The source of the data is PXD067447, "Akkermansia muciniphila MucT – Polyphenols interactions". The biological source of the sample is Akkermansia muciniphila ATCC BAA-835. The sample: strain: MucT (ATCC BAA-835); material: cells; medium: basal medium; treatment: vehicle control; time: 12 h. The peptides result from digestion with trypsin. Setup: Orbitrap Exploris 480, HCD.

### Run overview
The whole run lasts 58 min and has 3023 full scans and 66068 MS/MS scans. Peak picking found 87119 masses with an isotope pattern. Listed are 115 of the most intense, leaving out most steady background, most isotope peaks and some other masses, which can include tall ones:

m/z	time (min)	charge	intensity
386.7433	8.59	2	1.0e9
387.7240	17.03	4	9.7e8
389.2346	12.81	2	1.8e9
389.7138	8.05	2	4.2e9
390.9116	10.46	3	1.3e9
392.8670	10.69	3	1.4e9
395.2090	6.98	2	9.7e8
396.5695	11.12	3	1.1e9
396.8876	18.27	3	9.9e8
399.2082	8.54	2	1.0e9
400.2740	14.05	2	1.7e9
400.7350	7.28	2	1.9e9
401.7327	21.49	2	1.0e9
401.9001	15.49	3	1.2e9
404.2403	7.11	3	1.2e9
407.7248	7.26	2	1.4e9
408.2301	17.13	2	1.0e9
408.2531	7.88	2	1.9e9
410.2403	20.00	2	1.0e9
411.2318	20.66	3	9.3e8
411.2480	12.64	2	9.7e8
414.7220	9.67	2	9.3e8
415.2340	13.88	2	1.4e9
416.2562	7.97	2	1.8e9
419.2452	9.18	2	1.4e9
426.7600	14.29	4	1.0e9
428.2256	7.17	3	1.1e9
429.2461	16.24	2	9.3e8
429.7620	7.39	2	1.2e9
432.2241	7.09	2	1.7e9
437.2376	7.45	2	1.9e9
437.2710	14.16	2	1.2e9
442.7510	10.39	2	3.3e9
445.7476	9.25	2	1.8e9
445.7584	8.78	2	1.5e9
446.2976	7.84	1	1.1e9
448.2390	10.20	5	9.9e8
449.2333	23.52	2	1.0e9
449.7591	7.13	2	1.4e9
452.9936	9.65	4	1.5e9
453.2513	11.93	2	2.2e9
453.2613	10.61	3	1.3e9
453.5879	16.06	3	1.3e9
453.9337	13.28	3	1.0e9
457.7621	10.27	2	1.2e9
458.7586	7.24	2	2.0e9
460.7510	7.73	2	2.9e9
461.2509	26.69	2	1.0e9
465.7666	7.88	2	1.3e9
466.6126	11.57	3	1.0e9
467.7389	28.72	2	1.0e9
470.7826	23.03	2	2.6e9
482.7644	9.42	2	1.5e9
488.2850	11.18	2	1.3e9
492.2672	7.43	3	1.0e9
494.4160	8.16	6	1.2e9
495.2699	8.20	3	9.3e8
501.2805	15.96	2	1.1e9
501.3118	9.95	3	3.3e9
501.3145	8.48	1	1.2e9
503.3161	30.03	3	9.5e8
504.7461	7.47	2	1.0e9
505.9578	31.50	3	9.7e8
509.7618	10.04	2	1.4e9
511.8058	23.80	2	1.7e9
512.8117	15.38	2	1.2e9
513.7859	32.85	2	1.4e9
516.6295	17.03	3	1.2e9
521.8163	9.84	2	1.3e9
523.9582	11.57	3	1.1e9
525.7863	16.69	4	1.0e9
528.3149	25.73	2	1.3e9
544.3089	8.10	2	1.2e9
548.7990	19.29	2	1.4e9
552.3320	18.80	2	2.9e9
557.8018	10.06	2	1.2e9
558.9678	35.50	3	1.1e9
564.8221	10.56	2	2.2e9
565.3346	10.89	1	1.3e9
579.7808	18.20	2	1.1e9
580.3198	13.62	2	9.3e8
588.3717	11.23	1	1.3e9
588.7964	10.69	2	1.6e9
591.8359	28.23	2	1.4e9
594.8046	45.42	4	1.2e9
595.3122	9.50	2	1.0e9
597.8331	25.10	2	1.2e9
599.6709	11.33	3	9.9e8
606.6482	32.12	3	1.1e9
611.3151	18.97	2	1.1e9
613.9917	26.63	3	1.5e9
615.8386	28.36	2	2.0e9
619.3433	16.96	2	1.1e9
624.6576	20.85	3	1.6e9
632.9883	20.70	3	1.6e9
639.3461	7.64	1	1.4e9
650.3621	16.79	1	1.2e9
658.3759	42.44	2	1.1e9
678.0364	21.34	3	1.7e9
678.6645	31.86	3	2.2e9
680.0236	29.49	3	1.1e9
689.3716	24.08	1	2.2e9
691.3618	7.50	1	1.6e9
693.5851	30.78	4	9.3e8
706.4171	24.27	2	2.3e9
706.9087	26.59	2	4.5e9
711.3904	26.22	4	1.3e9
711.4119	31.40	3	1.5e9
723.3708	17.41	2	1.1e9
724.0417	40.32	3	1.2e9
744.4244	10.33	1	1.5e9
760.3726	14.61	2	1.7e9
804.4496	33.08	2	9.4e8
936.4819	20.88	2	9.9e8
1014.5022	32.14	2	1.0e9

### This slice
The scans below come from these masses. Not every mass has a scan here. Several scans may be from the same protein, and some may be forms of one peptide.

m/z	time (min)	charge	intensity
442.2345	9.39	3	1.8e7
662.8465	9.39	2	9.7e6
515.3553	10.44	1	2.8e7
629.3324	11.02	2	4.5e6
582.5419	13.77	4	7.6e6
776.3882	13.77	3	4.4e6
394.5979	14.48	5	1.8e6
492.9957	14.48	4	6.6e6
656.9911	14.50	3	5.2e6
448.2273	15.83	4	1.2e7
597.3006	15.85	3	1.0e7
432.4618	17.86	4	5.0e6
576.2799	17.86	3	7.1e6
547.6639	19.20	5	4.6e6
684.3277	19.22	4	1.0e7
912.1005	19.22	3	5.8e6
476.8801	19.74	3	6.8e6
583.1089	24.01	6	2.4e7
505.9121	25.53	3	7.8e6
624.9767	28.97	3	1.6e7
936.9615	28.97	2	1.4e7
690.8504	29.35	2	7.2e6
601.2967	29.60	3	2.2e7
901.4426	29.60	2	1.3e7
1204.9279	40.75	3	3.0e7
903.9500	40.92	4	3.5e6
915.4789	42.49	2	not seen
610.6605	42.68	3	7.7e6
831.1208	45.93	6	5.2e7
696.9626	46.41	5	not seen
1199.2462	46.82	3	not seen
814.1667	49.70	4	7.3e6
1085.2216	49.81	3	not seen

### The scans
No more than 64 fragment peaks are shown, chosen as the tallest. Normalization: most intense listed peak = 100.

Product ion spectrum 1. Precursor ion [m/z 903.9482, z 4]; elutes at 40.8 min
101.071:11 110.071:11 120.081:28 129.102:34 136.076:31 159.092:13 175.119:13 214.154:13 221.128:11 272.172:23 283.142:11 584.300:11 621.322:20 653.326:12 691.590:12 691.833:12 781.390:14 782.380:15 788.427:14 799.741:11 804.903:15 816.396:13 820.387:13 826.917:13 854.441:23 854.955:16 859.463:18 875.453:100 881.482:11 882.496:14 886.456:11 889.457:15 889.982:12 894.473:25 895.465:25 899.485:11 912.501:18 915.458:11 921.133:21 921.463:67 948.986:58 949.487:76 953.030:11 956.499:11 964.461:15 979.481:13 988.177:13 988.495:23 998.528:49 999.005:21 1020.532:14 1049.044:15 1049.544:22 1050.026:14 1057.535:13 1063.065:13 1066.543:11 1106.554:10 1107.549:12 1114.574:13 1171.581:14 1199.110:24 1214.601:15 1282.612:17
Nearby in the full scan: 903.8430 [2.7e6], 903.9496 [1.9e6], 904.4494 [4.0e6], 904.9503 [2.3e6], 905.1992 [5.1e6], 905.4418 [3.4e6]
Interpreted peaks: 875.453: y15 2+; 949.487: y16 2+ isotope; 948.986: y16 2+; 998.528: y17 2+; 136.076: Y immonium; 120.081: F immonium; 894.473: b8; 272.172: y2; 1049.544: y18 2+ isotope; 1049.044: y18 2+; 1214.601: y21 2+; 781.390: b7; 826.917: y14 2+; 214.154: a2; 159.092: W immonium; 1057.535: b9; 175.119: y1; 653.326: PGQQEL internal; 283.142: PGQ internal; 101.071: a1
Peptide matches:
1) QLPGQQELYQSDETVFPGPPRWLESTEVEPR (very likely, 90%)
Protein: Non-specific serine/threonine protein kinase (Amuc_1769, B2UMN1)

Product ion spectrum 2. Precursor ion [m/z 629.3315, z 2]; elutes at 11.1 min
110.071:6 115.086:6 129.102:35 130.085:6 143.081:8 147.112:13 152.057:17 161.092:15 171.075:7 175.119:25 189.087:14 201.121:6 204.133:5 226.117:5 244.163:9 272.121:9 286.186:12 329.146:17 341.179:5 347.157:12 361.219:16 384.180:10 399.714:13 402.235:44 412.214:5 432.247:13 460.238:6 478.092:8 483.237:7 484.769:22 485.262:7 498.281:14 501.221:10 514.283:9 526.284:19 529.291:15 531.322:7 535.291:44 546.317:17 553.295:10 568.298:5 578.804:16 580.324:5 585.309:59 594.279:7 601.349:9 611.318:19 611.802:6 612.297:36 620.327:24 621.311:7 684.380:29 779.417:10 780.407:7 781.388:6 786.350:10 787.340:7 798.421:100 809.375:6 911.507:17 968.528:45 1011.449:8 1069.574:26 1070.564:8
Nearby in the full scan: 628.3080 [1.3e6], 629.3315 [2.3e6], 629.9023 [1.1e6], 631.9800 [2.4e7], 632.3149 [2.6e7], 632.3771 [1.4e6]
Interpreted peaks: 798.421: y7; 585.309: y5; 968.528: y9; 535.291: y10 2+; 684.380: y6; 1069.574: y10; 175.119: y1; 620.327: p-H2O 2+; 484.769: y9 2+; 526.284: y10-H2O 2+; 911.507: y8; 329.146: b4-H2O; 578.804: y11 2+; 361.219: y3; 161.092: a2; 498.281: y4; 189.087: b2; 432.247: a5; 399.714: y7 2+; 347.157: b4; 272.121: b3-H2O; 780.407: y7-H2O; 171.075: b2-H2O; 110.071: H immonium; 781.388: y7-NH3; 460.238: b5
Peptide matches:
1) TSTGINVSHSVR (near certain, 99%)
Protein: Non-specific serine/threonine protein kinase (Amuc_1769, B2UMN1)

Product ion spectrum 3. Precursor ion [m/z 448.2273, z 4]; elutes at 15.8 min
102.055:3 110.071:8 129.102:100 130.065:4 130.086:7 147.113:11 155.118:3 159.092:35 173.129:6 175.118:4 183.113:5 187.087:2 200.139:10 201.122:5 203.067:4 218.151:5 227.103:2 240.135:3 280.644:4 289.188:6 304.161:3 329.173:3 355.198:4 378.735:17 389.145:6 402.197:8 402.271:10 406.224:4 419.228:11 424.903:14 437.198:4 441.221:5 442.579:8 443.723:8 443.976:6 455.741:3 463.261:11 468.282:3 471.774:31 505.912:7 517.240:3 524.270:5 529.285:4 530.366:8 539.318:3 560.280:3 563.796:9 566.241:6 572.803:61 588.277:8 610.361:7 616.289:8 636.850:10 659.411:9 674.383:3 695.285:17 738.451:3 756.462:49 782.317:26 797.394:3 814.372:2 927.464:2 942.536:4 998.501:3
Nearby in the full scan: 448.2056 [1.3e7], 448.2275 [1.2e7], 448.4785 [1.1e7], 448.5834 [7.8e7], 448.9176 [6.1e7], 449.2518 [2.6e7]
Interpreted peaks: 110.071: H immonium; 443.723: p-H2O 4+; 443.976: p-H2O 4+ isotope; 441.221: y3; 524.270: y8 2+; 175.118: y1; 102.055: a1; 797.394: y6; 304.161: y2; 240.135: b2-H2O; 455.741: y7 2+
Peptide matches:
1) EKQDLEHLENLHER (very likely, 90%)
Protein: Non-specific serine/threonine protein kinase (Amuc_1769, B2UMN1)
Likely interfering peptide: AKSDWPEKLAAK [z=3] - 147.113: y1; 200.139: b2; 218.151: y2; 289.188: y3; 402.197: b4; 402.271: y4; 530.366: y5; 588.277: b5; 659.411: y6; 756.462: y7; 814.372: b7; 942.536: y8

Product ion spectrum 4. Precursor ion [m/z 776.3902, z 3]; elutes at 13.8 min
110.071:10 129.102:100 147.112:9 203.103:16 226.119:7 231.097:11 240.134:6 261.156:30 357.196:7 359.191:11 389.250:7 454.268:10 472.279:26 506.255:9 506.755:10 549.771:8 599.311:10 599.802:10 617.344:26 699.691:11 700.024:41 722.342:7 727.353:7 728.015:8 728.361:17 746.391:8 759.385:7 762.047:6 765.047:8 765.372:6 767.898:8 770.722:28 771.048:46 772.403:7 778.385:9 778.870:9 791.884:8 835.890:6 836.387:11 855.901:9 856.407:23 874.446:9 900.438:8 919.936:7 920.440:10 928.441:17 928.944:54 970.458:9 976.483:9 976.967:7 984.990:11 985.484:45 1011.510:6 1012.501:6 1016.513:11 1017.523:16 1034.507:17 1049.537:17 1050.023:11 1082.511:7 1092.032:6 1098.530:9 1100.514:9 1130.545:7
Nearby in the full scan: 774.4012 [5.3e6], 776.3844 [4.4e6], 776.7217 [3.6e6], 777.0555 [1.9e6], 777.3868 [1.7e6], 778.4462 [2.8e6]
Interpreted peaks: 129.102: y1-H2O; 261.156: y2; 770.722: p-NH3 3+; 617.344: y5; 472.279: b4; 928.441: y16 2+; 203.103: a2; 984.990: y17 2+; 359.191: b3; 231.097: b2; 836.387: y14 2+ isotope; 699.691: y18 3+; 110.071: H immonium; 599.311: y10 2+; 506.755: y8 2+ isotope; 920.440: y16-NH3 2+ isotope; 454.268: b4-H2O; 874.446: y7; 1098.530: y9; 855.901: b15 2+; 506.255: y8 2+; 147.112: y1; 976.483: y17-NH3 2+; 746.391: y6; 549.771: y9 2+; 357.196: PMK internal; 389.250: y3; 1082.511: b19-NH3 2+; 919.936: y16-NH3 2+; 1130.545: b10; 727.353: b13 2+; 835.890: y14 2+; 1011.510: y8
Peptide matches:
1) TEKLGKDGWDVSHQEPMKNK (near certain, 99%)
Protein: Non-specific serine/threonine protein kinase (Amuc_1769, B2UMN1)

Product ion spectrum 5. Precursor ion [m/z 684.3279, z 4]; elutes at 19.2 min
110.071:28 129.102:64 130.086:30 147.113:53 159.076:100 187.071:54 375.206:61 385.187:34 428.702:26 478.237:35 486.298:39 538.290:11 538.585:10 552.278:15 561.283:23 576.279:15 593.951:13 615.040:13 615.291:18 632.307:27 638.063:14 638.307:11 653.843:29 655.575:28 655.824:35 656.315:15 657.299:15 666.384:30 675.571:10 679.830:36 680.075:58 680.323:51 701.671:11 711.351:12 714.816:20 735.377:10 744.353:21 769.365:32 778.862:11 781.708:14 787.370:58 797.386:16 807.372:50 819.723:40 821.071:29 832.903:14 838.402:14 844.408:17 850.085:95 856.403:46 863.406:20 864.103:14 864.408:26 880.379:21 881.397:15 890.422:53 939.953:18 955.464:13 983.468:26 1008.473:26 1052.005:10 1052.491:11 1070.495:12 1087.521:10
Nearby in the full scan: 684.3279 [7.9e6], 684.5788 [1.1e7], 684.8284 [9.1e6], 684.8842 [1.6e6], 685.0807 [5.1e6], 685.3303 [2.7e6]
Interpreted peaks: 159.076: a2; 850.085: y22 3+; 129.102: y1-H2O; 375.206: y3; 680.075: p-NH3 4+; 787.370: b21 3+; 187.071: b2; 147.113: y1; 890.422: b16 2+; 680.323: p-NH3 4+ isotope; 807.372: y14 2+; 856.403: y7; 819.723: b22 3+; 679.830: p-H2O 4+; 478.237: y8 2+; 655.824: y23 4+ isotope; 385.187: y6 2+; 769.365: y6; 130.086: y1-NH3; 821.071: y21 3+; 653.843: b12 2+; 110.071: H immonium; 655.575: y23 4+; 632.307: y5; 428.702: y7 2+; 983.468: b18 2+; 1008.473: b9; 561.283: b10 2+; 880.379: b8; 744.353: b20 3+; 714.816: y12 2+; 863.406: b23 3+; 939.953: b17 2+; 657.299: y11 2+; 552.278: b10-H2O 2+; 576.279: y15 3+; 832.903: b15 2+; 955.464: y8; 593.951: b16 3+; 1070.495: y9; 711.351: b13 2+; 778.862: y13 2+; 701.671: b19 3+; 1052.491: y9-H2O; 1052.005: b19 2+; 538.585: y14 3+
Peptide matches:
1) DASGYRTEKLGKDGWDVSHQEPMK (near certain, 99%)
Protein: Non-specific serine/threonine protein kinase (Amuc_1769, B2UMN1)

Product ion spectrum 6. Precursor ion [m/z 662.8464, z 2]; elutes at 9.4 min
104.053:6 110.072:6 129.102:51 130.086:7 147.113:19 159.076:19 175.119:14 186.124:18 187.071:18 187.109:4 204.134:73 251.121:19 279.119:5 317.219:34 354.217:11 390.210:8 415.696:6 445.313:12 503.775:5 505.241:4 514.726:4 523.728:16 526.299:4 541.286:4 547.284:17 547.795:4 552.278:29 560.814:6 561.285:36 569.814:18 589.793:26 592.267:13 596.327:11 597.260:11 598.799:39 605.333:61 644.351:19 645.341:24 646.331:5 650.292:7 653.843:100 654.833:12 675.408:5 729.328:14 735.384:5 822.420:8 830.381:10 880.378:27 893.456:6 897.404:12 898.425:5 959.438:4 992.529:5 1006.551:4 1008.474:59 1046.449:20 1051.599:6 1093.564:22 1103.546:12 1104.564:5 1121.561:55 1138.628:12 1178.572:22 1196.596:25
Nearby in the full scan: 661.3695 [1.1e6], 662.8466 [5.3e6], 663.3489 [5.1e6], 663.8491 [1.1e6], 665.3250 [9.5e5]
Compared with scan 5, the neutral mass is about 1409.60 Da lighter. Shared peaks include that scan's b2, b8, b9, b10 2+ and y1.
Interpreted peaks: 653.843: p-H2O 2+; 204.134: y2; 605.333: y11 2+; 1008.474: b9; 1121.561: b10; 129.102: y1-H2O; 561.285: b10 2+; 317.219: y3; 552.278: b10-H2O 2+; 880.378: b8; 589.793: b11 2+; 1178.572: b11; 1093.564: a10; 147.113: y1; 159.076: a2; 187.071: b2; 569.814: y10 2+; 186.124: y2-H2O; 445.313: y4; 1103.546: b10-H2O; 1138.628: y10; 596.327: y11-H2O 2+; 130.086: y1-NH3; 650.292: b6; 1051.599: y9; 560.814: y10-H2O 2+; 675.408: y6; 526.299: y9 2+; 187.109: y2-NH3
Peptide matches:
1) DASGYRTEKLGK (near certain, 99%)
Protein: Non-specific serine/threonine protein kinase (Amuc_1769, B2UMN1)

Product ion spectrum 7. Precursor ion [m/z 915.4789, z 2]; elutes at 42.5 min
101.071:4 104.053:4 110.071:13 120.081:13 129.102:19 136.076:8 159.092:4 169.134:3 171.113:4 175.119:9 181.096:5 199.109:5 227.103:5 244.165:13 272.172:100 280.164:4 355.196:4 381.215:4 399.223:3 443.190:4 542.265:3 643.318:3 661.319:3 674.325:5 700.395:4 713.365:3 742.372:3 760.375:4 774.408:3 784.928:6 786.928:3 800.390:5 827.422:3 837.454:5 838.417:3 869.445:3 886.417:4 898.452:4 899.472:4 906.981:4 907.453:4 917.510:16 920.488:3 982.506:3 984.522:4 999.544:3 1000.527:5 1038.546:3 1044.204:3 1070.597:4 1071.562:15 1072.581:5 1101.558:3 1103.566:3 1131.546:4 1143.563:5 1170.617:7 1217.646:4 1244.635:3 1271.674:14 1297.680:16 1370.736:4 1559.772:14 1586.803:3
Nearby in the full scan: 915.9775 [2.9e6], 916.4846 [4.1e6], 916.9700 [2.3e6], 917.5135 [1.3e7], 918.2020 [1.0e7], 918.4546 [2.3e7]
Interpreted peaks: 129.102: y1-H2O; 120.081: F immonium; 244.165: y2; 1070.597: y9; 760.375: b6; 159.092: W immonium; 1217.646: y10; 906.981: p-NH3 2+; 101.071: Q immonium; 999.544: y8; 1586.803: b13
Peptide matches:
1) [Gln->pyro-Glu]-QFPEKFAEWAKQLPK (very likely, 90%)
Protein: Non-specific serine/threonine protein kinase (Amuc_1769, B2UMN1)
Likely interfering peptide: FDPTVTVSFHLTVDPR [z=2] - 175.119: y1; 272.172: y2; 661.319: b6; 700.395: y6; 837.454: y7; 984.522: y8; 1071.562: y9; 1131.546: b10; 1170.617: y10; 1244.635: b11; 1271.674: y11; 1370.736: y12; 1559.772: b14

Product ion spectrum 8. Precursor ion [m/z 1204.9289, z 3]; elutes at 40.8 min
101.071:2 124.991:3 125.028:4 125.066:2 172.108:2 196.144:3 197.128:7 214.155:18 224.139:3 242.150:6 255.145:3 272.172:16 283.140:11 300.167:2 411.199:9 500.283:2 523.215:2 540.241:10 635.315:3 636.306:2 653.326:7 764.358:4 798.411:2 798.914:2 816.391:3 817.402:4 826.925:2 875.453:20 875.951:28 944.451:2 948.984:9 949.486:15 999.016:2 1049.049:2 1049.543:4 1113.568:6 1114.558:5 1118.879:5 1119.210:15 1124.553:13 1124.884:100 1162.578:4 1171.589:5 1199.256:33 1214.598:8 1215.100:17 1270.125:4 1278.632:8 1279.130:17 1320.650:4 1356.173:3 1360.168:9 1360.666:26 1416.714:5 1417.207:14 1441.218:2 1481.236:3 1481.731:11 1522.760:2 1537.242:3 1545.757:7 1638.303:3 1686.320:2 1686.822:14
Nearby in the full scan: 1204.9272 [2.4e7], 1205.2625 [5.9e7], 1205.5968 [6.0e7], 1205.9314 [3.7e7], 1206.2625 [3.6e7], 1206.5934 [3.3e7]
The same neutral mass as scan 1, in a different charge state and at about the same time. Shared peaks include that scan's y2, y14 2+, y15 2+, y16 2+, y18 2+ and y21 2+.
Interpreted peaks: 1199.256: p-NH3 3+; 875.951: y15 2+ isotope; 1360.666: y23 2+ isotope; 875.453: y15 2+; 214.155: a2; 1215.100: y21 2+ isotope; 1279.130: y22 2+ isotope; 272.172: y2; 949.486: y16 2+ isotope; 1417.207: y24 2+ isotope; 1124.553: y29 3+; 283.140: PGQ internal; 1481.731: y12-NH3; 540.241: PGQQE internal; 948.984: y16 2+; 1360.168: y23 2+; 411.199: PGQQ internal; 1278.632: y22 2+; 1214.598: y21 2+; 653.326: PGQQEL internal; 242.150: b2; 1113.568: y19 2+; 1416.714: y24 2+; 764.358: b7-NH3; 1049.543: y18 2+ isotope; 1162.578: y20-NH3 2+; 817.402: y7; 1270.125: y22-NH3 2+; 224.139: b2-H2O; 635.315: b6-NH3; 1481.236: y25 2+; 255.145: y2-NH3; 500.283: y4; 798.914: y13 2+ isotope; 1049.049: y18 2+; 1686.320: y29 2+; 798.411: y13 2+; 101.071: a1; 826.925: y14 2+
Peptide matches:
1) QLPGQQELYQSDETVFPGPPRWLESTEVEPR (near certain, 99%)
Protein: Non-specific serine/threonine protein kinase (Amuc_1769, B2UMN1)

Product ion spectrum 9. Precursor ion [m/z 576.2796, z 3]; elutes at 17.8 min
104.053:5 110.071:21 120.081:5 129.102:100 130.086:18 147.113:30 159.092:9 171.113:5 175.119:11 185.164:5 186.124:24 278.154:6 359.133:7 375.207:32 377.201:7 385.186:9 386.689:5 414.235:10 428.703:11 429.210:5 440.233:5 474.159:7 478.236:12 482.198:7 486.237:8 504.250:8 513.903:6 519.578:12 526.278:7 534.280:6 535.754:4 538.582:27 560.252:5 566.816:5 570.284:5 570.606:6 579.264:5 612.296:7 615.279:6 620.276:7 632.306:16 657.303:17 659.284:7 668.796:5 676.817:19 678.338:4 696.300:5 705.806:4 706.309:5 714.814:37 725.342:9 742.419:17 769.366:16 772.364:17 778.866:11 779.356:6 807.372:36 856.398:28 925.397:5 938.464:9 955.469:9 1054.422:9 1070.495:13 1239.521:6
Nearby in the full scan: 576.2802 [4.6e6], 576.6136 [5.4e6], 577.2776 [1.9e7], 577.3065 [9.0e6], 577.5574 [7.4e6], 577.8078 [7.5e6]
Relative to scan 5, the neutral mass is about 1007.47 Da lighter. Shared peaks include scan 5's y8, y8 2+, y9, y11 2+, y12 2+, y13 2+, y14 2+ and y14 3+. Shifted by that mass, divided by the ion's charge: scan 5's b16 2+ to 386.689 (b7 2+ here).
Interpreted peaks: 129.102: y1-H2O; 714.814: y12 2+; 807.372: y14 2+; 375.207: y3; 147.113: y1; 856.398: y7; 538.582: y14 3+; 186.124: GK internal; 110.071: H immonium; 676.817: b12 2+; 130.086: y1-NH3; 772.364: b7; 657.303: y11 2+; 632.306: y5; 769.366: y6; 1070.495: y9; 478.236: y8 2+; 519.578: y13 3+; 778.866: y13 2+; 428.703: y7 2+; 414.235: b4; 159.092: W immonium; 725.342: b13 2+; 955.469: y8; 385.186: y6 2+; 504.250: y4; 486.237: y4-H2O; 359.133: DGW internal; 620.276: y10-NH3 2+; 474.159: DGWD internal; 612.296: b11 2+; 482.198: SHQE internal; 615.279: y5-NH3; 278.154: y2; 570.606: p-NH3 3+; 104.053: M immonium; 386.689: b7 2+; 706.309: y12-NH3 2+; 171.113: b2; 705.806: y12-H2O 2+; 535.754: y9 2+
Peptide matches:
1) LGKDGWDVSHQEPMK (near certain, 99%)
Protein: Non-specific serine/threonine protein kinase (Amuc_1769, B2UMN1)

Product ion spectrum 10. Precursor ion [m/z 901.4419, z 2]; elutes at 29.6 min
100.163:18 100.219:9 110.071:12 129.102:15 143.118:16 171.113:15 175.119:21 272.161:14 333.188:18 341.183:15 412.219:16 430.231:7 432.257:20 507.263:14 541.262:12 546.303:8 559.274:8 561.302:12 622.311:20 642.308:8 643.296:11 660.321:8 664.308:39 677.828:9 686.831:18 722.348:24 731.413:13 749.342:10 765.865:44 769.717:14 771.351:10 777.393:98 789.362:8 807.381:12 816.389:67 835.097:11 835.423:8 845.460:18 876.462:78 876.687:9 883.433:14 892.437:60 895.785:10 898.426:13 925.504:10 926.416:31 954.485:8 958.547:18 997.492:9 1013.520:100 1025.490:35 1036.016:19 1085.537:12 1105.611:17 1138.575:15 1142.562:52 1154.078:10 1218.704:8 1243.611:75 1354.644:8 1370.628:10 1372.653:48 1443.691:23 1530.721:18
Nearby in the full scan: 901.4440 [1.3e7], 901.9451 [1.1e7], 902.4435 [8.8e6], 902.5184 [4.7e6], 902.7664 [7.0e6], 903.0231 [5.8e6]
Interpreted peaks: 1013.520: y9; 777.393: y7; 876.462: y8; 1243.611: y11; 816.389: y15 2+; 892.437: p-H2O 2+; 1142.562: y10; 1372.653: y12; 765.865: y14 2+; 664.308: y6; 1025.490: b10; 926.416: b9; 722.348: y13 2+; 1443.691: y13; 175.119: y1; 622.311: y11 2+; 432.257: y4; 1530.721: y14; 686.831: y12 2+; 333.188: y3; 412.219: b5-H2O; 143.118: a2; 171.113: b2; 341.183: b4-H2O; 1138.575: b11; 272.161: b3; 507.263: y9 2+; 898.426: a9; 561.302: y5; 807.381: y15-H2O 2+; 110.071: H immonium; 541.262: b6-H2O; 771.351: b8-H2O; 1370.628: b13; 677.828: y12-H2O 2+; 997.492: a10; 559.274: b6; 642.308: b7-H2O; 1354.644: y12-H2O; 789.362: b8; 660.321: b7; 430.231: b5
Peptide matches:
1) GLTSAETEHVLCEVSAR (near certain, 99%)
Protein: Non-specific serine/threonine protein kinase (Amuc_1769, B2UMN1)

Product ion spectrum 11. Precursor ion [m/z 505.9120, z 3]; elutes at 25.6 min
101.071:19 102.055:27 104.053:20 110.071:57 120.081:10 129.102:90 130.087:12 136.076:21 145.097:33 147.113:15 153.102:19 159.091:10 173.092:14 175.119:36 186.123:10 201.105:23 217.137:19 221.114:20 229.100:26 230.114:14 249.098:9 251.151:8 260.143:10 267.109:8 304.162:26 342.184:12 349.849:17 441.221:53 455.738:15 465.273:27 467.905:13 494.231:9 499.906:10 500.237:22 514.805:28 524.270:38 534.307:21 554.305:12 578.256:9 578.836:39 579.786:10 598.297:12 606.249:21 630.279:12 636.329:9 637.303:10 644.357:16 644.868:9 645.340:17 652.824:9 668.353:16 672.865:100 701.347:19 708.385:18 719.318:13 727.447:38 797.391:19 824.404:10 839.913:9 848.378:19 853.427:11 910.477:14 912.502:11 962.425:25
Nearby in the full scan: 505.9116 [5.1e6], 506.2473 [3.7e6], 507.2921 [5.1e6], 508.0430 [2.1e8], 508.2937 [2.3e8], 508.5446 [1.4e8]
Compared with scan 3, the neutral mass is about 274.17 Da lighter. The peaks in common include scan 3's y1, y2, y3, y6, y7 2+ and y8 2+.
Interpreted peaks: 110.071: H immonium; 441.221: y3; 524.270: y8 2+; 175.119: y1; 102.055: E immonium; 304.162: y2; 962.425: b8; 500.237: p-NH3 3+; 606.249: b5; 221.114: y3 2+; 101.071: Q immonium; 797.391: y6; 848.378: b7; 645.340: y10 2+; 668.353: y5; 455.738: y7 2+; 910.477: y7; 554.305: y4; 499.906: p-H2O 3+; 579.786: y9-H2O 2+; 636.329: y10-H2O 2+; 578.256: a5
Peptide matches:
1) [Gln->pyro-Glu]-QDLEHLENLHER (near certain, 99%)
Protein: Non-specific serine/threonine protein kinase (Amuc_1769, B2UMN1)

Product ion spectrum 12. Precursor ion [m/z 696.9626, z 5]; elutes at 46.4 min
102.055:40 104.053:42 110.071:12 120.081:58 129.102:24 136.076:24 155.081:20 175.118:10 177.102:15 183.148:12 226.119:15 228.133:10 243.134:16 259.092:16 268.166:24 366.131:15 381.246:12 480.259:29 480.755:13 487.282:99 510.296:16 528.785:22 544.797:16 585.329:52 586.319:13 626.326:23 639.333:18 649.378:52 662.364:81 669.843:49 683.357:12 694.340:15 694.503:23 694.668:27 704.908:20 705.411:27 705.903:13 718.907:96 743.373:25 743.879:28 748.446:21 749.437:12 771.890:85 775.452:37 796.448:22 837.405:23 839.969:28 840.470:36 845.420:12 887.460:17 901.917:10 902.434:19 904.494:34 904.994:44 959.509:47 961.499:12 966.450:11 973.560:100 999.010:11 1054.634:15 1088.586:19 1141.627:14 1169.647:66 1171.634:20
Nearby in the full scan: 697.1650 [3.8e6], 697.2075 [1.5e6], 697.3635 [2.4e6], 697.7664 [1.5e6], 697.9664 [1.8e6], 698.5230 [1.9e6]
Interpreted peaks: 973.560: y9; 487.282: y9 2+; 718.907: b12 2+; 771.890: y14 2+; 662.364: b11 2+; 1169.647: b9; 120.081: F immonium; 585.329: b9 2+; 649.378: y6; 669.843: y12 2+; 959.509: b7; 904.994: b15 2+ isotope; 104.053: M immonium; 102.055: E immonium; 775.452: b13 2+; 840.470: b14 2+ isotope; 904.494: b15 2+; 480.259: b7 2+; 839.969: b14 2+; 743.879: y13 2+ isotope; 743.373: y13 2+; 136.076: Y immonium; 268.166: IPG internal; 837.405: y15 2+; 626.326: y11 2+; 528.785: b8 2+; 796.448: b6; 748.446: y7; 155.081: PG internal; 1088.586: y10; 639.333: PGLLEE internal; 259.092: EE internal; 243.134: LE internal; 544.797: y10 2+; 510.296: PGLLE internal; 366.131: SYD internal; 226.119: PQ internal; 683.357: b5; 110.071: H immonium; 961.499: b16-NH3 2+; 966.450: y17 2+; 228.133: QV internal; 175.118: y1
Peptide matches:
1) FIREHLYPIPGLLEEMGFSYDPQVGAFKAR (near certain, 99%)
Protein: Non-specific serine/threonine protein kinase (Amuc_1769, B2UMN1)

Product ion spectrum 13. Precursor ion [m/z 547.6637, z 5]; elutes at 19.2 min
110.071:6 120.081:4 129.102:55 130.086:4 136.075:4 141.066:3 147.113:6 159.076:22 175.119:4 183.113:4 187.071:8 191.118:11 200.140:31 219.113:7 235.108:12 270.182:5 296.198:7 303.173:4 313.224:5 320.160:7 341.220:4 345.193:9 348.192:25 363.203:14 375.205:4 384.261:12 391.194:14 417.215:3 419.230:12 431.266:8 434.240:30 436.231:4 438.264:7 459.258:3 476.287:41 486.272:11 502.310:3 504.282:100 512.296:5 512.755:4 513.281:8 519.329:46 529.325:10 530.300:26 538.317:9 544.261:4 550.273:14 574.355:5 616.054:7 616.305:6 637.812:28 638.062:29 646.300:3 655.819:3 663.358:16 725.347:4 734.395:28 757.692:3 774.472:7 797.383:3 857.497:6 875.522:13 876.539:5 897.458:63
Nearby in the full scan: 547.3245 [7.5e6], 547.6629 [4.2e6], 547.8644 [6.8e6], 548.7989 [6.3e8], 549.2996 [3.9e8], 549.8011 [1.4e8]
Same neutral mass as scan 5, in a different charge state and at about the same time. Recurring here: scan 5's b2, y1 and y3.
Interpreted peaks: 129.102: y1-H2O; 159.076: a2; 187.071: b2; 110.071: H immonium; 147.113: y1; 436.231: b12 3+; 130.086: y1-NH3; 375.205: y3; 544.261: p-NH3 5+; 136.075: Y immonium
Peptide matches:
1) DASGYRTEKLGKDGWDVSHQEPMK (toss-up, 60%)
Protein: Non-specific serine/threonine protein kinase (Amuc_1769, B2UMN1), if the peptide is right

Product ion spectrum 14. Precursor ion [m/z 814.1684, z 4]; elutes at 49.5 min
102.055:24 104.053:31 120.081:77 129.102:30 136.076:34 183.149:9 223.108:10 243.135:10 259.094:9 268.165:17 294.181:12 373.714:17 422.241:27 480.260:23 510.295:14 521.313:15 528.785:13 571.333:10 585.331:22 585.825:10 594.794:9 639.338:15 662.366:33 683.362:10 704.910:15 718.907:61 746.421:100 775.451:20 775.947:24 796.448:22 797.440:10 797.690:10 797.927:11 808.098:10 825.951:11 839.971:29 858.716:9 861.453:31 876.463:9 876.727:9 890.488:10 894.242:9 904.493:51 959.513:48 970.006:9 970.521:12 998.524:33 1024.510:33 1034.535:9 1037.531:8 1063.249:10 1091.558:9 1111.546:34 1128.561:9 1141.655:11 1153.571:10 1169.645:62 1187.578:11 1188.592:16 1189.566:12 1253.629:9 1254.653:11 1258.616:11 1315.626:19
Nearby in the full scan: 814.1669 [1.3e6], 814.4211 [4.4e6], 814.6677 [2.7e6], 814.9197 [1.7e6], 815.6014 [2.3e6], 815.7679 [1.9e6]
Compared with scan 12, this peptide measures about 227.13 Da lighter. The peaks in common include that scan's b8 2+, b9, b9 2+, b11 2+, b12 2+, b13 2+, b14 2+ and b15 2+. Moved by the same mass, divided by the ion's charge: that scan's y6 to 422.241 (y4 here), y7 to 521.313 (y5 here), y9 to 746.421 (y7 here), y9 2+ to 373.714 (y7 2+ here), y10 to 861.453 (y8 here).
Interpreted peaks: 746.421: y7; 120.081: F immonium; 1169.645: b9; 718.907: b12 2+; 904.493: b15 2+; 959.513: b7; 136.076: Y immonium; 1111.546: y10; 662.366: b11 2+; 998.524: b17 2+; 1024.510: y9; 104.053: M immonium; 861.453: y8; 129.102: y1-H2O; 839.971: b14 2+; 422.241: y4; 775.947: b13 2+ isotope; 102.055: E immonium; 480.260: b7 2+; 796.448: b6; 585.331: b9 2+; 775.451: b13 2+; 1315.626: y12; 268.165: IPG internal; 373.714: y7 2+; 1188.592: b20-NH3 2+; 639.338: PGLLEE internal; 521.313: y5; 510.295: PGLLE internal; 528.785: b8 2+; 294.181: y2; 1141.655: a9; 1258.616: y11; 683.362: b5; 243.135: LE internal; 970.006: b16 2+; 259.094: EE internal
Peptide matches:
1) FIREHLYPIPGLLEEMGFSYDPQVGAFK (near certain, 99%)
Protein: Non-specific serine/threonine protein kinase (Amuc_1769, B2UMN1)

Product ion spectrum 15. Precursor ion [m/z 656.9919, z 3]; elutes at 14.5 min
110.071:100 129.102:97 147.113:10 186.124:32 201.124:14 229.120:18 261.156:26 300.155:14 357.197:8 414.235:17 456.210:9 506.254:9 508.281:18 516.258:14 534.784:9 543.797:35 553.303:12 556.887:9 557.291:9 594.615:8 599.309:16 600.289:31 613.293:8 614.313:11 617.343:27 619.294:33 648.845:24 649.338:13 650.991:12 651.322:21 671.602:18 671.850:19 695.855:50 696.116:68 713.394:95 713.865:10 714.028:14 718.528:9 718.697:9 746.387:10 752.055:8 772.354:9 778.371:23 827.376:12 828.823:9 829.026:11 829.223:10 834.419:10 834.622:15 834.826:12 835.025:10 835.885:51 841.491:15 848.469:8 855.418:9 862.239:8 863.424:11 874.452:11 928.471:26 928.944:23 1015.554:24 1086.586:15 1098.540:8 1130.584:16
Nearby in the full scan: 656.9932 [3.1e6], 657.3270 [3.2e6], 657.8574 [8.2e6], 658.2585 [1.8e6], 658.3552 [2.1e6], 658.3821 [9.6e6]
Relative to scan 9, the neutral mass is about 242.14 Da heavier. Recurring here: scan 9's b4, b7 and y1. Moved by the same mass, divided by the ion's charge: scan 9's y3 to 617.343 (y5 here), y4 to 746.387 (y6 here), y5 to 874.452 (y7 here), y6 2+ to 506.254 (y8 2+ here), y7 to 1098.540 (y9 here).
Interpreted peaks: 110.071: H immonium; 129.102: y1-H2O; 835.885: y14 2+; 619.294: y16 3+; 600.289: y15 3+; 617.343: y5; 261.156: y2; 778.371: y13 2+; 651.322: p-NH3 3+; 414.235: b4; 599.309: y10 2+; 650.991: p-H2O 3+; 827.376: y14-NH3 2+; 874.452: y7; 147.113: y1; 746.387: y6; 772.354: b7; 506.254: y8 2+; 1098.540: y9; 357.197: PMK internal
Peptide matches:
1) LGKDGWDVSHQEPMKNK (near certain, 99%)
Protein: Non-specific serine/threonine protein kinase (Amuc_1769, B2UMN1)
Likely interfering peptide: DLASSKPELQAR [z=2] - 229.120: b2; 300.155: b3; 713.394: y6; 841.491: y7; 1015.554: y9; 1086.586: y10

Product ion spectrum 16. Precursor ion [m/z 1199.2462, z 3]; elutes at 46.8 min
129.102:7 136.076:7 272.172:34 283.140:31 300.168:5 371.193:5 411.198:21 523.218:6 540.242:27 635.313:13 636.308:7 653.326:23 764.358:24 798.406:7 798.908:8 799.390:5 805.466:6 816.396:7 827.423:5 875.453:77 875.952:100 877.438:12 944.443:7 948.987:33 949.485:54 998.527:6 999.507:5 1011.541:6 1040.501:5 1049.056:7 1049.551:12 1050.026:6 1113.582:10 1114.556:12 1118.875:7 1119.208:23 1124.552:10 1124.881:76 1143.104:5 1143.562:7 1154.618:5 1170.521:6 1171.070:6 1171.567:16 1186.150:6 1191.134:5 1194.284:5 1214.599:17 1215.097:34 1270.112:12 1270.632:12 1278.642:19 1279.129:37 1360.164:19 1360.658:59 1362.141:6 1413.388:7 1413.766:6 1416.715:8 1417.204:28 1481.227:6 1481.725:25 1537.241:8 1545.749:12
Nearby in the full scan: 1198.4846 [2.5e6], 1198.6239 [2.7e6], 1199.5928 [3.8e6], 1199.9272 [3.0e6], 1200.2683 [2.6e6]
Compared with scan 1, the neutral mass is about 17.05 Da lighter. Shared peaks include that scan's y2, y15 2+, y16 2+, y17 2+, y18 2+ and y21 2+. Moved by the same mass: that scan's b7 to 764.358, b8 to 877.438, b9 to 1040.501.
Interpreted peaks: 875.952: y15 2+ isotope; 875.453: y15 2+; 1360.658: y23 2+ isotope; 949.485: y16 2+ isotope; 1215.097: y21 2+ isotope; 272.172: y2; 948.987: y16 2+; 283.140: PGQ internal; 540.242: PGQQE internal; 1481.725: y12-NH3; 764.358: b7; 653.326: PGQQEL internal; 411.198: PGQQ internal; 1278.642: y22 2+; 1360.164: y23 2+; 1214.599: y21 2+; 635.313: b6; 1049.551: y18 2+ isotope; 877.438: b8; 1270.112: y22-NH3 2+; 1124.552: y29 3+; 1113.582: y19 2+; 798.908: y13 2+ isotope; 1416.715: y24 2+; 798.406: y13 2+; 136.076: Y immonium; 1049.056: y18 2+; 1481.227: y25 2+; 1171.070: y20 2+; 998.527: y17 2+; 371.193: QEL internal; 799.390: y7-H2O; 1040.501: b9
Peptide matches:
1) [Gln->pyro-Glu]-QLPGQQELYQSDETVFPGPPRWLESTEVEPR (very likely, 90%)
Protein: Non-specific serine/threonine protein kinase (Amuc_1769, B2UMN1)

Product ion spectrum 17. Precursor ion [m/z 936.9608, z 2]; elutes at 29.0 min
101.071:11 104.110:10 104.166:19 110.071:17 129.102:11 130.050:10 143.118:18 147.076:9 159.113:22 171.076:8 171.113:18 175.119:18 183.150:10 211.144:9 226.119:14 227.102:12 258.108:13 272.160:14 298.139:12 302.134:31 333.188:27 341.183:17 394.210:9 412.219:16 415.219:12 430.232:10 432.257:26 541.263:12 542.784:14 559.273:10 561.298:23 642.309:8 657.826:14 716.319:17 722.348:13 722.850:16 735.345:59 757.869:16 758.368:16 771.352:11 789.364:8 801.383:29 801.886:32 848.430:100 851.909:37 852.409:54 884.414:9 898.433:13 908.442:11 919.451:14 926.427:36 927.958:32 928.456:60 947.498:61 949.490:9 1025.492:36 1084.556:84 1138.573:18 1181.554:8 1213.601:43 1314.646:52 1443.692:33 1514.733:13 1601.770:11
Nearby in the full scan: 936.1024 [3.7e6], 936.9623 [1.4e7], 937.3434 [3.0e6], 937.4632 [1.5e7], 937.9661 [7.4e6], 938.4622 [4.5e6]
Relative to scan 10, the neutral mass is about 71.04 Da heavier. The peaks in common include that scan's b8, b9, b10, b11, y1, y3, y4 and y5. Moved by the same mass, divided by the ion's charge: scan 10's y6 to 735.345, y7 to 848.430, y8 to 947.498, y9 to 1084.556, y9 2+ to 542.784.
Interpreted peaks: 848.430: y7; 1084.556: y9; 947.498: y8; 928.456: p-H2O 2+ isotope; 735.345: y6; 852.409: y15 2+ isotope; 1314.646: y11; 1213.601: y10; 851.909: y15 2+; 1025.492: b10; 926.427: b9; 1443.692: y12; 927.958: p-H2O 2+; 801.886: y14 2+ isotope; 302.134: AET internal; 801.383: y14 2+; 333.188: y3; 432.257: y4; 561.298: y5; 175.119: y1; 1138.573: b11; 143.118: a2; 171.113: b2; 341.183: b4-H2O; 110.071: H immonium; 758.368: y13 2+ isotope; 412.219: b5-H2O; 757.869: y13 2+; 722.850: y12 2+ isotope; 542.784: y9 2+; 272.160: b3; 657.826: y11 2+; 1514.733: y13; 722.348: y12 2+; 541.263: b6-H2O; 771.352: b8-H2O; 1601.770: y14; 908.442: y16 2+; 430.232: b5; 559.273: b6; 642.309: b7-H2O; 789.364: b8
Peptide matches:
1) GLTSAETEHVLC[Propionamide]EVSAR (very likely, 90%)
Protein: Non-specific serine/threonine protein kinase (Amuc_1769, B2UMN1)

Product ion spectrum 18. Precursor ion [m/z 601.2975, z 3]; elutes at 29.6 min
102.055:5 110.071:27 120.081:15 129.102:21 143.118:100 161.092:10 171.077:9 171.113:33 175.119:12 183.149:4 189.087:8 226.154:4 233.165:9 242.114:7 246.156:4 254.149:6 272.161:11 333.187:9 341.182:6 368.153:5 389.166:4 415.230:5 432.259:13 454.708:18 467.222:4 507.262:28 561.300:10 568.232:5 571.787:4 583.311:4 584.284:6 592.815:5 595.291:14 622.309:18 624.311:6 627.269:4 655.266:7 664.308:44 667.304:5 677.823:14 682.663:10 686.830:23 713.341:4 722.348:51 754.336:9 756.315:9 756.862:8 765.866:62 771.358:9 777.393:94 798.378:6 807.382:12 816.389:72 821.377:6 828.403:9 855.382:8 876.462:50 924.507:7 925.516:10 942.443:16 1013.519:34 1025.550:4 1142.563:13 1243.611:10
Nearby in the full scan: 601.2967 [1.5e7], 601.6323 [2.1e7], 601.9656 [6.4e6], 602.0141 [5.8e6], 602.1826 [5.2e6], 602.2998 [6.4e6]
Same neutral mass as scan 10, in a different charge state and at about the same time. Shared peaks include that scan's y9 2+, y10, y11, y11 2+, y12 2+, y13 2+, y14 2+ and y15 2+.
Interpreted peaks: 143.118: a2; 777.393: y7; 816.389: y15 2+; 765.866: y14 2+; 722.348: y13 2+; 876.462: y8; 664.308: y6; 1013.519: y9; 171.113: b2; 507.262: y9 2+; 110.071: H immonium; 686.830: y12 2+; 454.708: b9-H2O 2+; 622.309: y11 2+; 595.291: p-H2O 3+; 677.823: y12-H2O 2+; 432.259: y4; 1142.563: y10; 807.382: y15-H2O 2+; 175.119: y1; 272.161: b3; 561.300: y5; 1243.611: y11; 161.092: TS-CO internal; 771.358: b8-H2O; 171.077: TS-H2O internal; 333.187: y3; 189.087: TS internal; 756.862: y14-H2O 2+; 254.149: b3-H2O; 341.182: b4-H2O; 102.055: E immonium; 415.230: y4-NH3; 389.166: TSAE internal; 571.787: y10 2+; 467.222: TEHV internal; 246.156: y2; 713.341: y13-H2O 2+
Peptide matches:
1) GLTSAETEHVLCEVSAR (near certain, 99%)
Protein: Non-specific serine/threonine protein kinase (Amuc_1769, B2UMN1)

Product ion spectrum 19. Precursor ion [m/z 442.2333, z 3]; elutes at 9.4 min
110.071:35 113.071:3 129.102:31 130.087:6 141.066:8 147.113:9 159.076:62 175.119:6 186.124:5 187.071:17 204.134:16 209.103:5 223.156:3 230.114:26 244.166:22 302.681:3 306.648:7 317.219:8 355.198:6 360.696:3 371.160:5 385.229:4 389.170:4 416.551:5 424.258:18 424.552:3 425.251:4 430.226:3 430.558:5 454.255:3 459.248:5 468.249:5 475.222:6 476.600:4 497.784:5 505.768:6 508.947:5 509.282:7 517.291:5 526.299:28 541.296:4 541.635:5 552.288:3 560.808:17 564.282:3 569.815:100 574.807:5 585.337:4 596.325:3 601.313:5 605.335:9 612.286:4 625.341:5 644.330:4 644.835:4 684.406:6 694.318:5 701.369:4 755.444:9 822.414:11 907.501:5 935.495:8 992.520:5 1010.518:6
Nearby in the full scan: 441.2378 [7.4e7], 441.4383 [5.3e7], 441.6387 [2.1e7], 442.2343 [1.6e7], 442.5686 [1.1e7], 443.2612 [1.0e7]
The same neutral mass as scan 6, at another charge and at about the same time. Shared peaks include that scan's b2, y1, y2, y3, y9 2+, y10 2+ and y11 2+.
Interpreted peaks: 569.815: y10 2+; 159.076: a2; 129.102: y1-H2O; 526.299: y9 2+; 187.071: b2; 560.808: y10-H2O 2+; 204.134: y2; 147.113: y1; 605.335: y11 2+; 317.219: y3; 130.087: y1-NH3; 497.784: y8 2+; 517.291: y9-H2O 2+; 186.124: y2-H2O; 596.325: y11-H2O 2+
Peptide matches:
1) DASGYRTEKLGK (near certain, 99%)
Protein: Non-specific serine/threonine protein kinase (Amuc_1769, B2UMN1)

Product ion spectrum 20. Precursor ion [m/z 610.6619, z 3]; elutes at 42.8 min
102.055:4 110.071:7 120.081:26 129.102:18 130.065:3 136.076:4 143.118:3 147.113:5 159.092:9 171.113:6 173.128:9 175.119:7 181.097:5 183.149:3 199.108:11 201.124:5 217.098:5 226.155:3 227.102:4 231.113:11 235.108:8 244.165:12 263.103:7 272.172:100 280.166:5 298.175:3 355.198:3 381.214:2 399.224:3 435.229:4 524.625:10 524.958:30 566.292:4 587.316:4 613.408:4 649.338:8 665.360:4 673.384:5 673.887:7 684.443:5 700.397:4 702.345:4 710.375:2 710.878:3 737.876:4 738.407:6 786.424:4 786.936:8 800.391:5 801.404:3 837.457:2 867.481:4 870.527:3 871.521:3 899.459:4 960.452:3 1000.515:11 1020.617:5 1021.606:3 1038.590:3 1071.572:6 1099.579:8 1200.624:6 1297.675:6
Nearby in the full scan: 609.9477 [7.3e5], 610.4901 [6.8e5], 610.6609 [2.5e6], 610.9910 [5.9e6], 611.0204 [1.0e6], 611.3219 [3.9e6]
Interpreted peaks: 120.081: F immonium; 129.102: y1-H2O; 244.165: y2; 231.113: a2; 524.625: y13 3+; 159.092: W immonium; 673.887: y11 2+ isotope; 1200.624: y10-NH3; 147.113: y1; 684.443: y6; 673.384: y11 2+; 102.055: E immonium; 613.408: y5; 786.424: y13 2+; 960.452: b8; 870.527: y7; 226.155: y2-H2O
Peptide matches:
1) [Gln->pyro-Glu]-QFPEKFAEWAKQLPK (near certain, 99%)
Protein: Non-specific serine/threonine protein kinase (Amuc_1769, B2UMN1)

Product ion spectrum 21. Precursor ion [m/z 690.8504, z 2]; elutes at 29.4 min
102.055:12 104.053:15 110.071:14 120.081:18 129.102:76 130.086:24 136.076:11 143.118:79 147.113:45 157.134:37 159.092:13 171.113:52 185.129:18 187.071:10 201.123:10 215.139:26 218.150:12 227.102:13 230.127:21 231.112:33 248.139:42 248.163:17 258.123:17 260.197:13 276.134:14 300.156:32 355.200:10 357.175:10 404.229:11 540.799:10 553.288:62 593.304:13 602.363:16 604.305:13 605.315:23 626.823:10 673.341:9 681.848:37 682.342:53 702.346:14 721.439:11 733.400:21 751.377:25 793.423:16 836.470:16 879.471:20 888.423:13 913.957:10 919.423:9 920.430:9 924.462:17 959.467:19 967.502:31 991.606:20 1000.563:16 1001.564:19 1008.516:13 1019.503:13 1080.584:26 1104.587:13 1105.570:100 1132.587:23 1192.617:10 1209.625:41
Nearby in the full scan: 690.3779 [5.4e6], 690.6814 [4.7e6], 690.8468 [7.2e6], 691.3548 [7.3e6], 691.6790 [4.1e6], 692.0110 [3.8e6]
Interpreted peaks: 1105.570: y9; 129.102: y1-H2O; 553.288: y9 2+; 682.342: p-NH3 2+; 147.113: y1; 248.139: a2; 681.848: p-H2O 2+; 751.377: y6; 130.086: y1-NH3; 879.471: y7; 959.467: b8-H2O; 120.081: F immonium; 258.123: b2-H2O; 702.346: PEKFAE internal; 276.134: b2; 159.092: W immonium; 604.305: y5; 1008.516: y8; 102.055: E immonium; 218.150: y2; 404.229: y3; 355.200: PEK internal; 201.123: y2-NH3; 626.823: y10 2+
Peptide matches:
1) QFPEKFAEWAK (near certain, 99%)
Protein: Non-specific serine/threonine protein kinase (Amuc_1769, B2UMN1)
Likely interfering peptide: AVELMDRFGITK [z=2] - 171.113: b2; 248.163: y2; 300.156: b3; 721.439: y6; 967.502: y8; 1019.503: b9; 1080.584: y9; 1132.587: b10; 1209.625: y10

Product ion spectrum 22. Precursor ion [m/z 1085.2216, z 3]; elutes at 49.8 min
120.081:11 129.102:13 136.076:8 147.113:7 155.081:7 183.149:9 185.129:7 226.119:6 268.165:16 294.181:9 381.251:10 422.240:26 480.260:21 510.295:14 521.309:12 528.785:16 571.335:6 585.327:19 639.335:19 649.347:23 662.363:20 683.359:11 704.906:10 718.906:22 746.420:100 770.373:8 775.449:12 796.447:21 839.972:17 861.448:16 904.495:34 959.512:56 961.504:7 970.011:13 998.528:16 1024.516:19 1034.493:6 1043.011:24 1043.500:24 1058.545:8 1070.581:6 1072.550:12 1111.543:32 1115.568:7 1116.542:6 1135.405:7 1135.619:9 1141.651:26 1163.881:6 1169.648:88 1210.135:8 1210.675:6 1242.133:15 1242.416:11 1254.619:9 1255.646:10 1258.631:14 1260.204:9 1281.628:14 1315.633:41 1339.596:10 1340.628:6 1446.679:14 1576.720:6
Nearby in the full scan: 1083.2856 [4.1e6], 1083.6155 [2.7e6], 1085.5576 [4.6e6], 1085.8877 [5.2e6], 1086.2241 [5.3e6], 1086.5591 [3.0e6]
Same neutral mass as scan 14, at another charge and at about the same time. Shared peaks include that scan's y2, y4, y5, y7, y8, y9, y10 and y12.
Interpreted peaks: 746.420: y7; 1169.648: b9; 959.512: b7; 1315.633: y12; 904.495: b15 2+; 1111.543: y10; 1141.651: a9; 422.240: y4; 1043.011: y19 2+; 718.906: b12 2+; 480.260: b7 2+; 796.447: b6; 662.363: b11 2+; 585.327: b9 2+; 639.335: PGLLEE internal; 1024.516: y9; 839.972: b14 2+; 861.448: y8; 998.528: b17 2+; 528.785: b8 2+; 268.165: IPG internal; 510.295: PGLLE internal; 1446.679: y13; 129.102: y1-H2O; 970.011: b16 2+; 775.449: b13 2+; 521.309: y5; 120.081: F immonium; 683.359: b5; 381.251: IPGL internal; 1254.619: b21 2+; 294.181: y2; 136.076: Y immonium; 155.081: PG internal; 147.113: y1; 1115.568: b19 2+; 961.504: b16-NH3 2+; 1034.493: y19-NH3 2+; 226.119: PQ internal
Peptide matches:
1) FIREHLYPIPGLLEEMGFSYDPQVGAFK (near certain, 99%)
Protein: Non-specific serine/threonine protein kinase (Amuc_1769, B2UMN1)

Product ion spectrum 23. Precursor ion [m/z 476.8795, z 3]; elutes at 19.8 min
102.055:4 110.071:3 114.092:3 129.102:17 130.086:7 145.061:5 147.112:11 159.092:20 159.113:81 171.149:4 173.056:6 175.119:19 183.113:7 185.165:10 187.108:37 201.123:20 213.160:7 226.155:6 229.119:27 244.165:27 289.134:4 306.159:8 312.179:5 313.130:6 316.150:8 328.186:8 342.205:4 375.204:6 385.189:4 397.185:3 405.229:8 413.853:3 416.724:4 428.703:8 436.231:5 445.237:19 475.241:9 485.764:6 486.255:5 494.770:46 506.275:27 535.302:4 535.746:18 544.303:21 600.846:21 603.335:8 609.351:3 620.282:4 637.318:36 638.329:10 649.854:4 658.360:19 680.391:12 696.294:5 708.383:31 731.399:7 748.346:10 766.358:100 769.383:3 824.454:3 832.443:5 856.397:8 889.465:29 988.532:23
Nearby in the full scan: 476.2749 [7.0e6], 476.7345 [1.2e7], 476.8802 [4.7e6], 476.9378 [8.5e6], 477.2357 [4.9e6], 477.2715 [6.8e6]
Against scan 9, this peptide measures about 298.20 Da lighter. The peaks in common include scan 9's y1, y3, y6 2+, y7, y7 2+ and y9 2+.
Interpreted peaks: 159.092: W immonium; 535.746: y9 2+; 129.102: y1-H2O; 147.112: y1; 856.397: y7; 428.703: y7 2+; 130.086: y1-NH3; 375.204: y3; 173.056: b2; 145.061: a2; 620.282: y10-NH3 2+; 385.189: y6 2+; 102.055: E immonium; 110.071: H immonium
Peptide matches:
1) DGWDVSHQEPMK (likely, 80%)
2) DGWDVSHQEMPK (long shot, 5%)
Protein: Non-specific serine/threonine protein kinase (Amuc_1769, B2UMN1), if the peptide is right
Likely interfering peptide: LDLVVGTQKYHR [z=3] - 175.119: y1; 229.119: b2; 312.179: y2; 475.241: y3; 603.335: y4; 731.399: y5; 832.443: y6; 889.465: y7; 988.532: y8

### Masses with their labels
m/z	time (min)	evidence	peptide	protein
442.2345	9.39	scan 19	DASGYRTEKLGK	Non-specific serine/threonine protein kinase (B2UMN1)
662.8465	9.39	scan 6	DASGYRTEKLGK	Non-specific serine/threonine protein kinase (B2UMN1)
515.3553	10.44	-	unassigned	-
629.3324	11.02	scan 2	TSTGINVSHSVR	Non-specific serine/threonine protein kinase (B2UMN1)
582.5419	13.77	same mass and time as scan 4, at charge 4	TEKLGKDGWDVSHQEPMKNK	Non-specific serine/threonine protein kinase (B2UMN1)
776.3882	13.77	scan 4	TEKLGKDGWDVSHQEPMKNK	Non-specific serine/threonine protein kinase (B2UMN1)
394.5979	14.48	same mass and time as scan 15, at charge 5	LGKDGWDVSHQEPMKNK	Non-specific serine/threonine protein kinase (B2UMN1)
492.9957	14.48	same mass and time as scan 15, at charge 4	LGKDGWDVSHQEPMKNK	Non-specific serine/threonine protein kinase (B2UMN1)
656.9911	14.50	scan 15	LGKDGWDVSHQEPMKNK	Non-specific serine/threonine protein kinase (B2UMN1)
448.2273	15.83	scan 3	EKQDLEHLENLHER	Non-specific serine/threonine protein kinase (B2UMN1)
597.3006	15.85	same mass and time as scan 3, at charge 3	EKQDLEHLENLHER	Non-specific serine/threonine protein kinase (B2UMN1)
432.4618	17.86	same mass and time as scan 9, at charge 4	LGKDGWDVSHQEPMK	Non-specific serine/threonine protein kinase (B2UMN1)
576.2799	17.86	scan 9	LGKDGWDVSHQEPMK	Non-specific serine/threonine protein kinase (B2UMN1)
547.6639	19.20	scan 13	DASGYRTEKLGKDGWDVSHQEPMK (uncertain)	Non-specific serine/threonine protein kinase (B2UMN1), if the peptide is right
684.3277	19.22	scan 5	DASGYRTEKLGKDGWDVSHQEPMK	Non-specific serine/threonine protein kinase (B2UMN1)
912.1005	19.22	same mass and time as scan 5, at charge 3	DASGYRTEKLGKDGWDVSHQEPMK	Non-specific serine/threonine protein kinase (B2UMN1)
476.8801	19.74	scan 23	DGWDVSHQEPMK (uncertain)	Non-specific serine/threonine protein kinase (B2UMN1), if the peptide is right
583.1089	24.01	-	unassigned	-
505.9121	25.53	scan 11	[Gln->pyro-Glu]-QDLEHLENLHER	Non-specific serine/threonine protein kinase (B2UMN1)
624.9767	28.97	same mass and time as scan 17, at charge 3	GLTSAETEHVLC[Propionamide]EVSAR	Non-specific serine/threonine protein kinase (B2UMN1)
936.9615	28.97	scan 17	GLTSAETEHVLC[Propionamide]EVSAR	Non-specific serine/threonine protein kinase (B2UMN1)
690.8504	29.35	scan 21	QFPEKFAEWAK	Non-specific serine/threonine protein kinase (B2UMN1)
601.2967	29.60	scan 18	GLTSAETEHVLCEVSAR	Non-specific serine/threonine protein kinase (B2UMN1)
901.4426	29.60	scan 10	GLTSAETEHVLCEVSAR	Non-specific serine/threonine protein kinase (B2UMN1)
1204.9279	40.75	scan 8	QLPGQQELYQSDETVFPGPPRWLESTEVEPR	Non-specific serine/threonine protein kinase (B2UMN1)
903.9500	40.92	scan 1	QLPGQQELYQSDETVFPGPPRWLESTEVEPR	Non-specific serine/threonine protein kinase (B2UMN1)
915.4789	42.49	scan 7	[Gln->pyro-Glu]-QFPEKFAEWAKQLPK	Non-specific serine/threonine protein kinase (B2UMN1)
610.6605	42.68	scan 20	[Gln->pyro-Glu]-QFPEKFAEWAKQLPK	Non-specific serine/threonine protein kinase (B2UMN1)
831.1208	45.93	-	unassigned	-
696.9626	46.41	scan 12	FIREHLYPIPGLLEEMGFSYDPQVGAFKAR	Non-specific serine/threonine protein kinase (B2UMN1)
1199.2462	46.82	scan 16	[Gln->pyro-Glu]-QLPGQQELYQSDETVFPGPPRWLESTEVEPR	Non-specific serine/threonine protein kinase (B2UMN1)
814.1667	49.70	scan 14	FIREHLYPIPGLLEEMGFSYDPQVGAFK	Non-specific serine/threonine protein kinase (B2UMN1)
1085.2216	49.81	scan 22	FIREHLYPIPGLLEEMGFSYDPQVGAFK	Non-specific serine/threonine protein kinase (B2UMN1)

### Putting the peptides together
- Scans 1, 2, 3, 4, 5, 6, 7, 8, 9, 10, 11, 12, 14, 15, 16, 17, 18, 19, 20, 21 and 22: 14 peptides of Non-specific serine/threonine protein kinase (Amuc_1769, B2UMN1). These scans cover residues 269-282, 369-411, 459-501, 506-535 and 539-553 of its 1171 residues. Scans 13 and 23 may belong here too.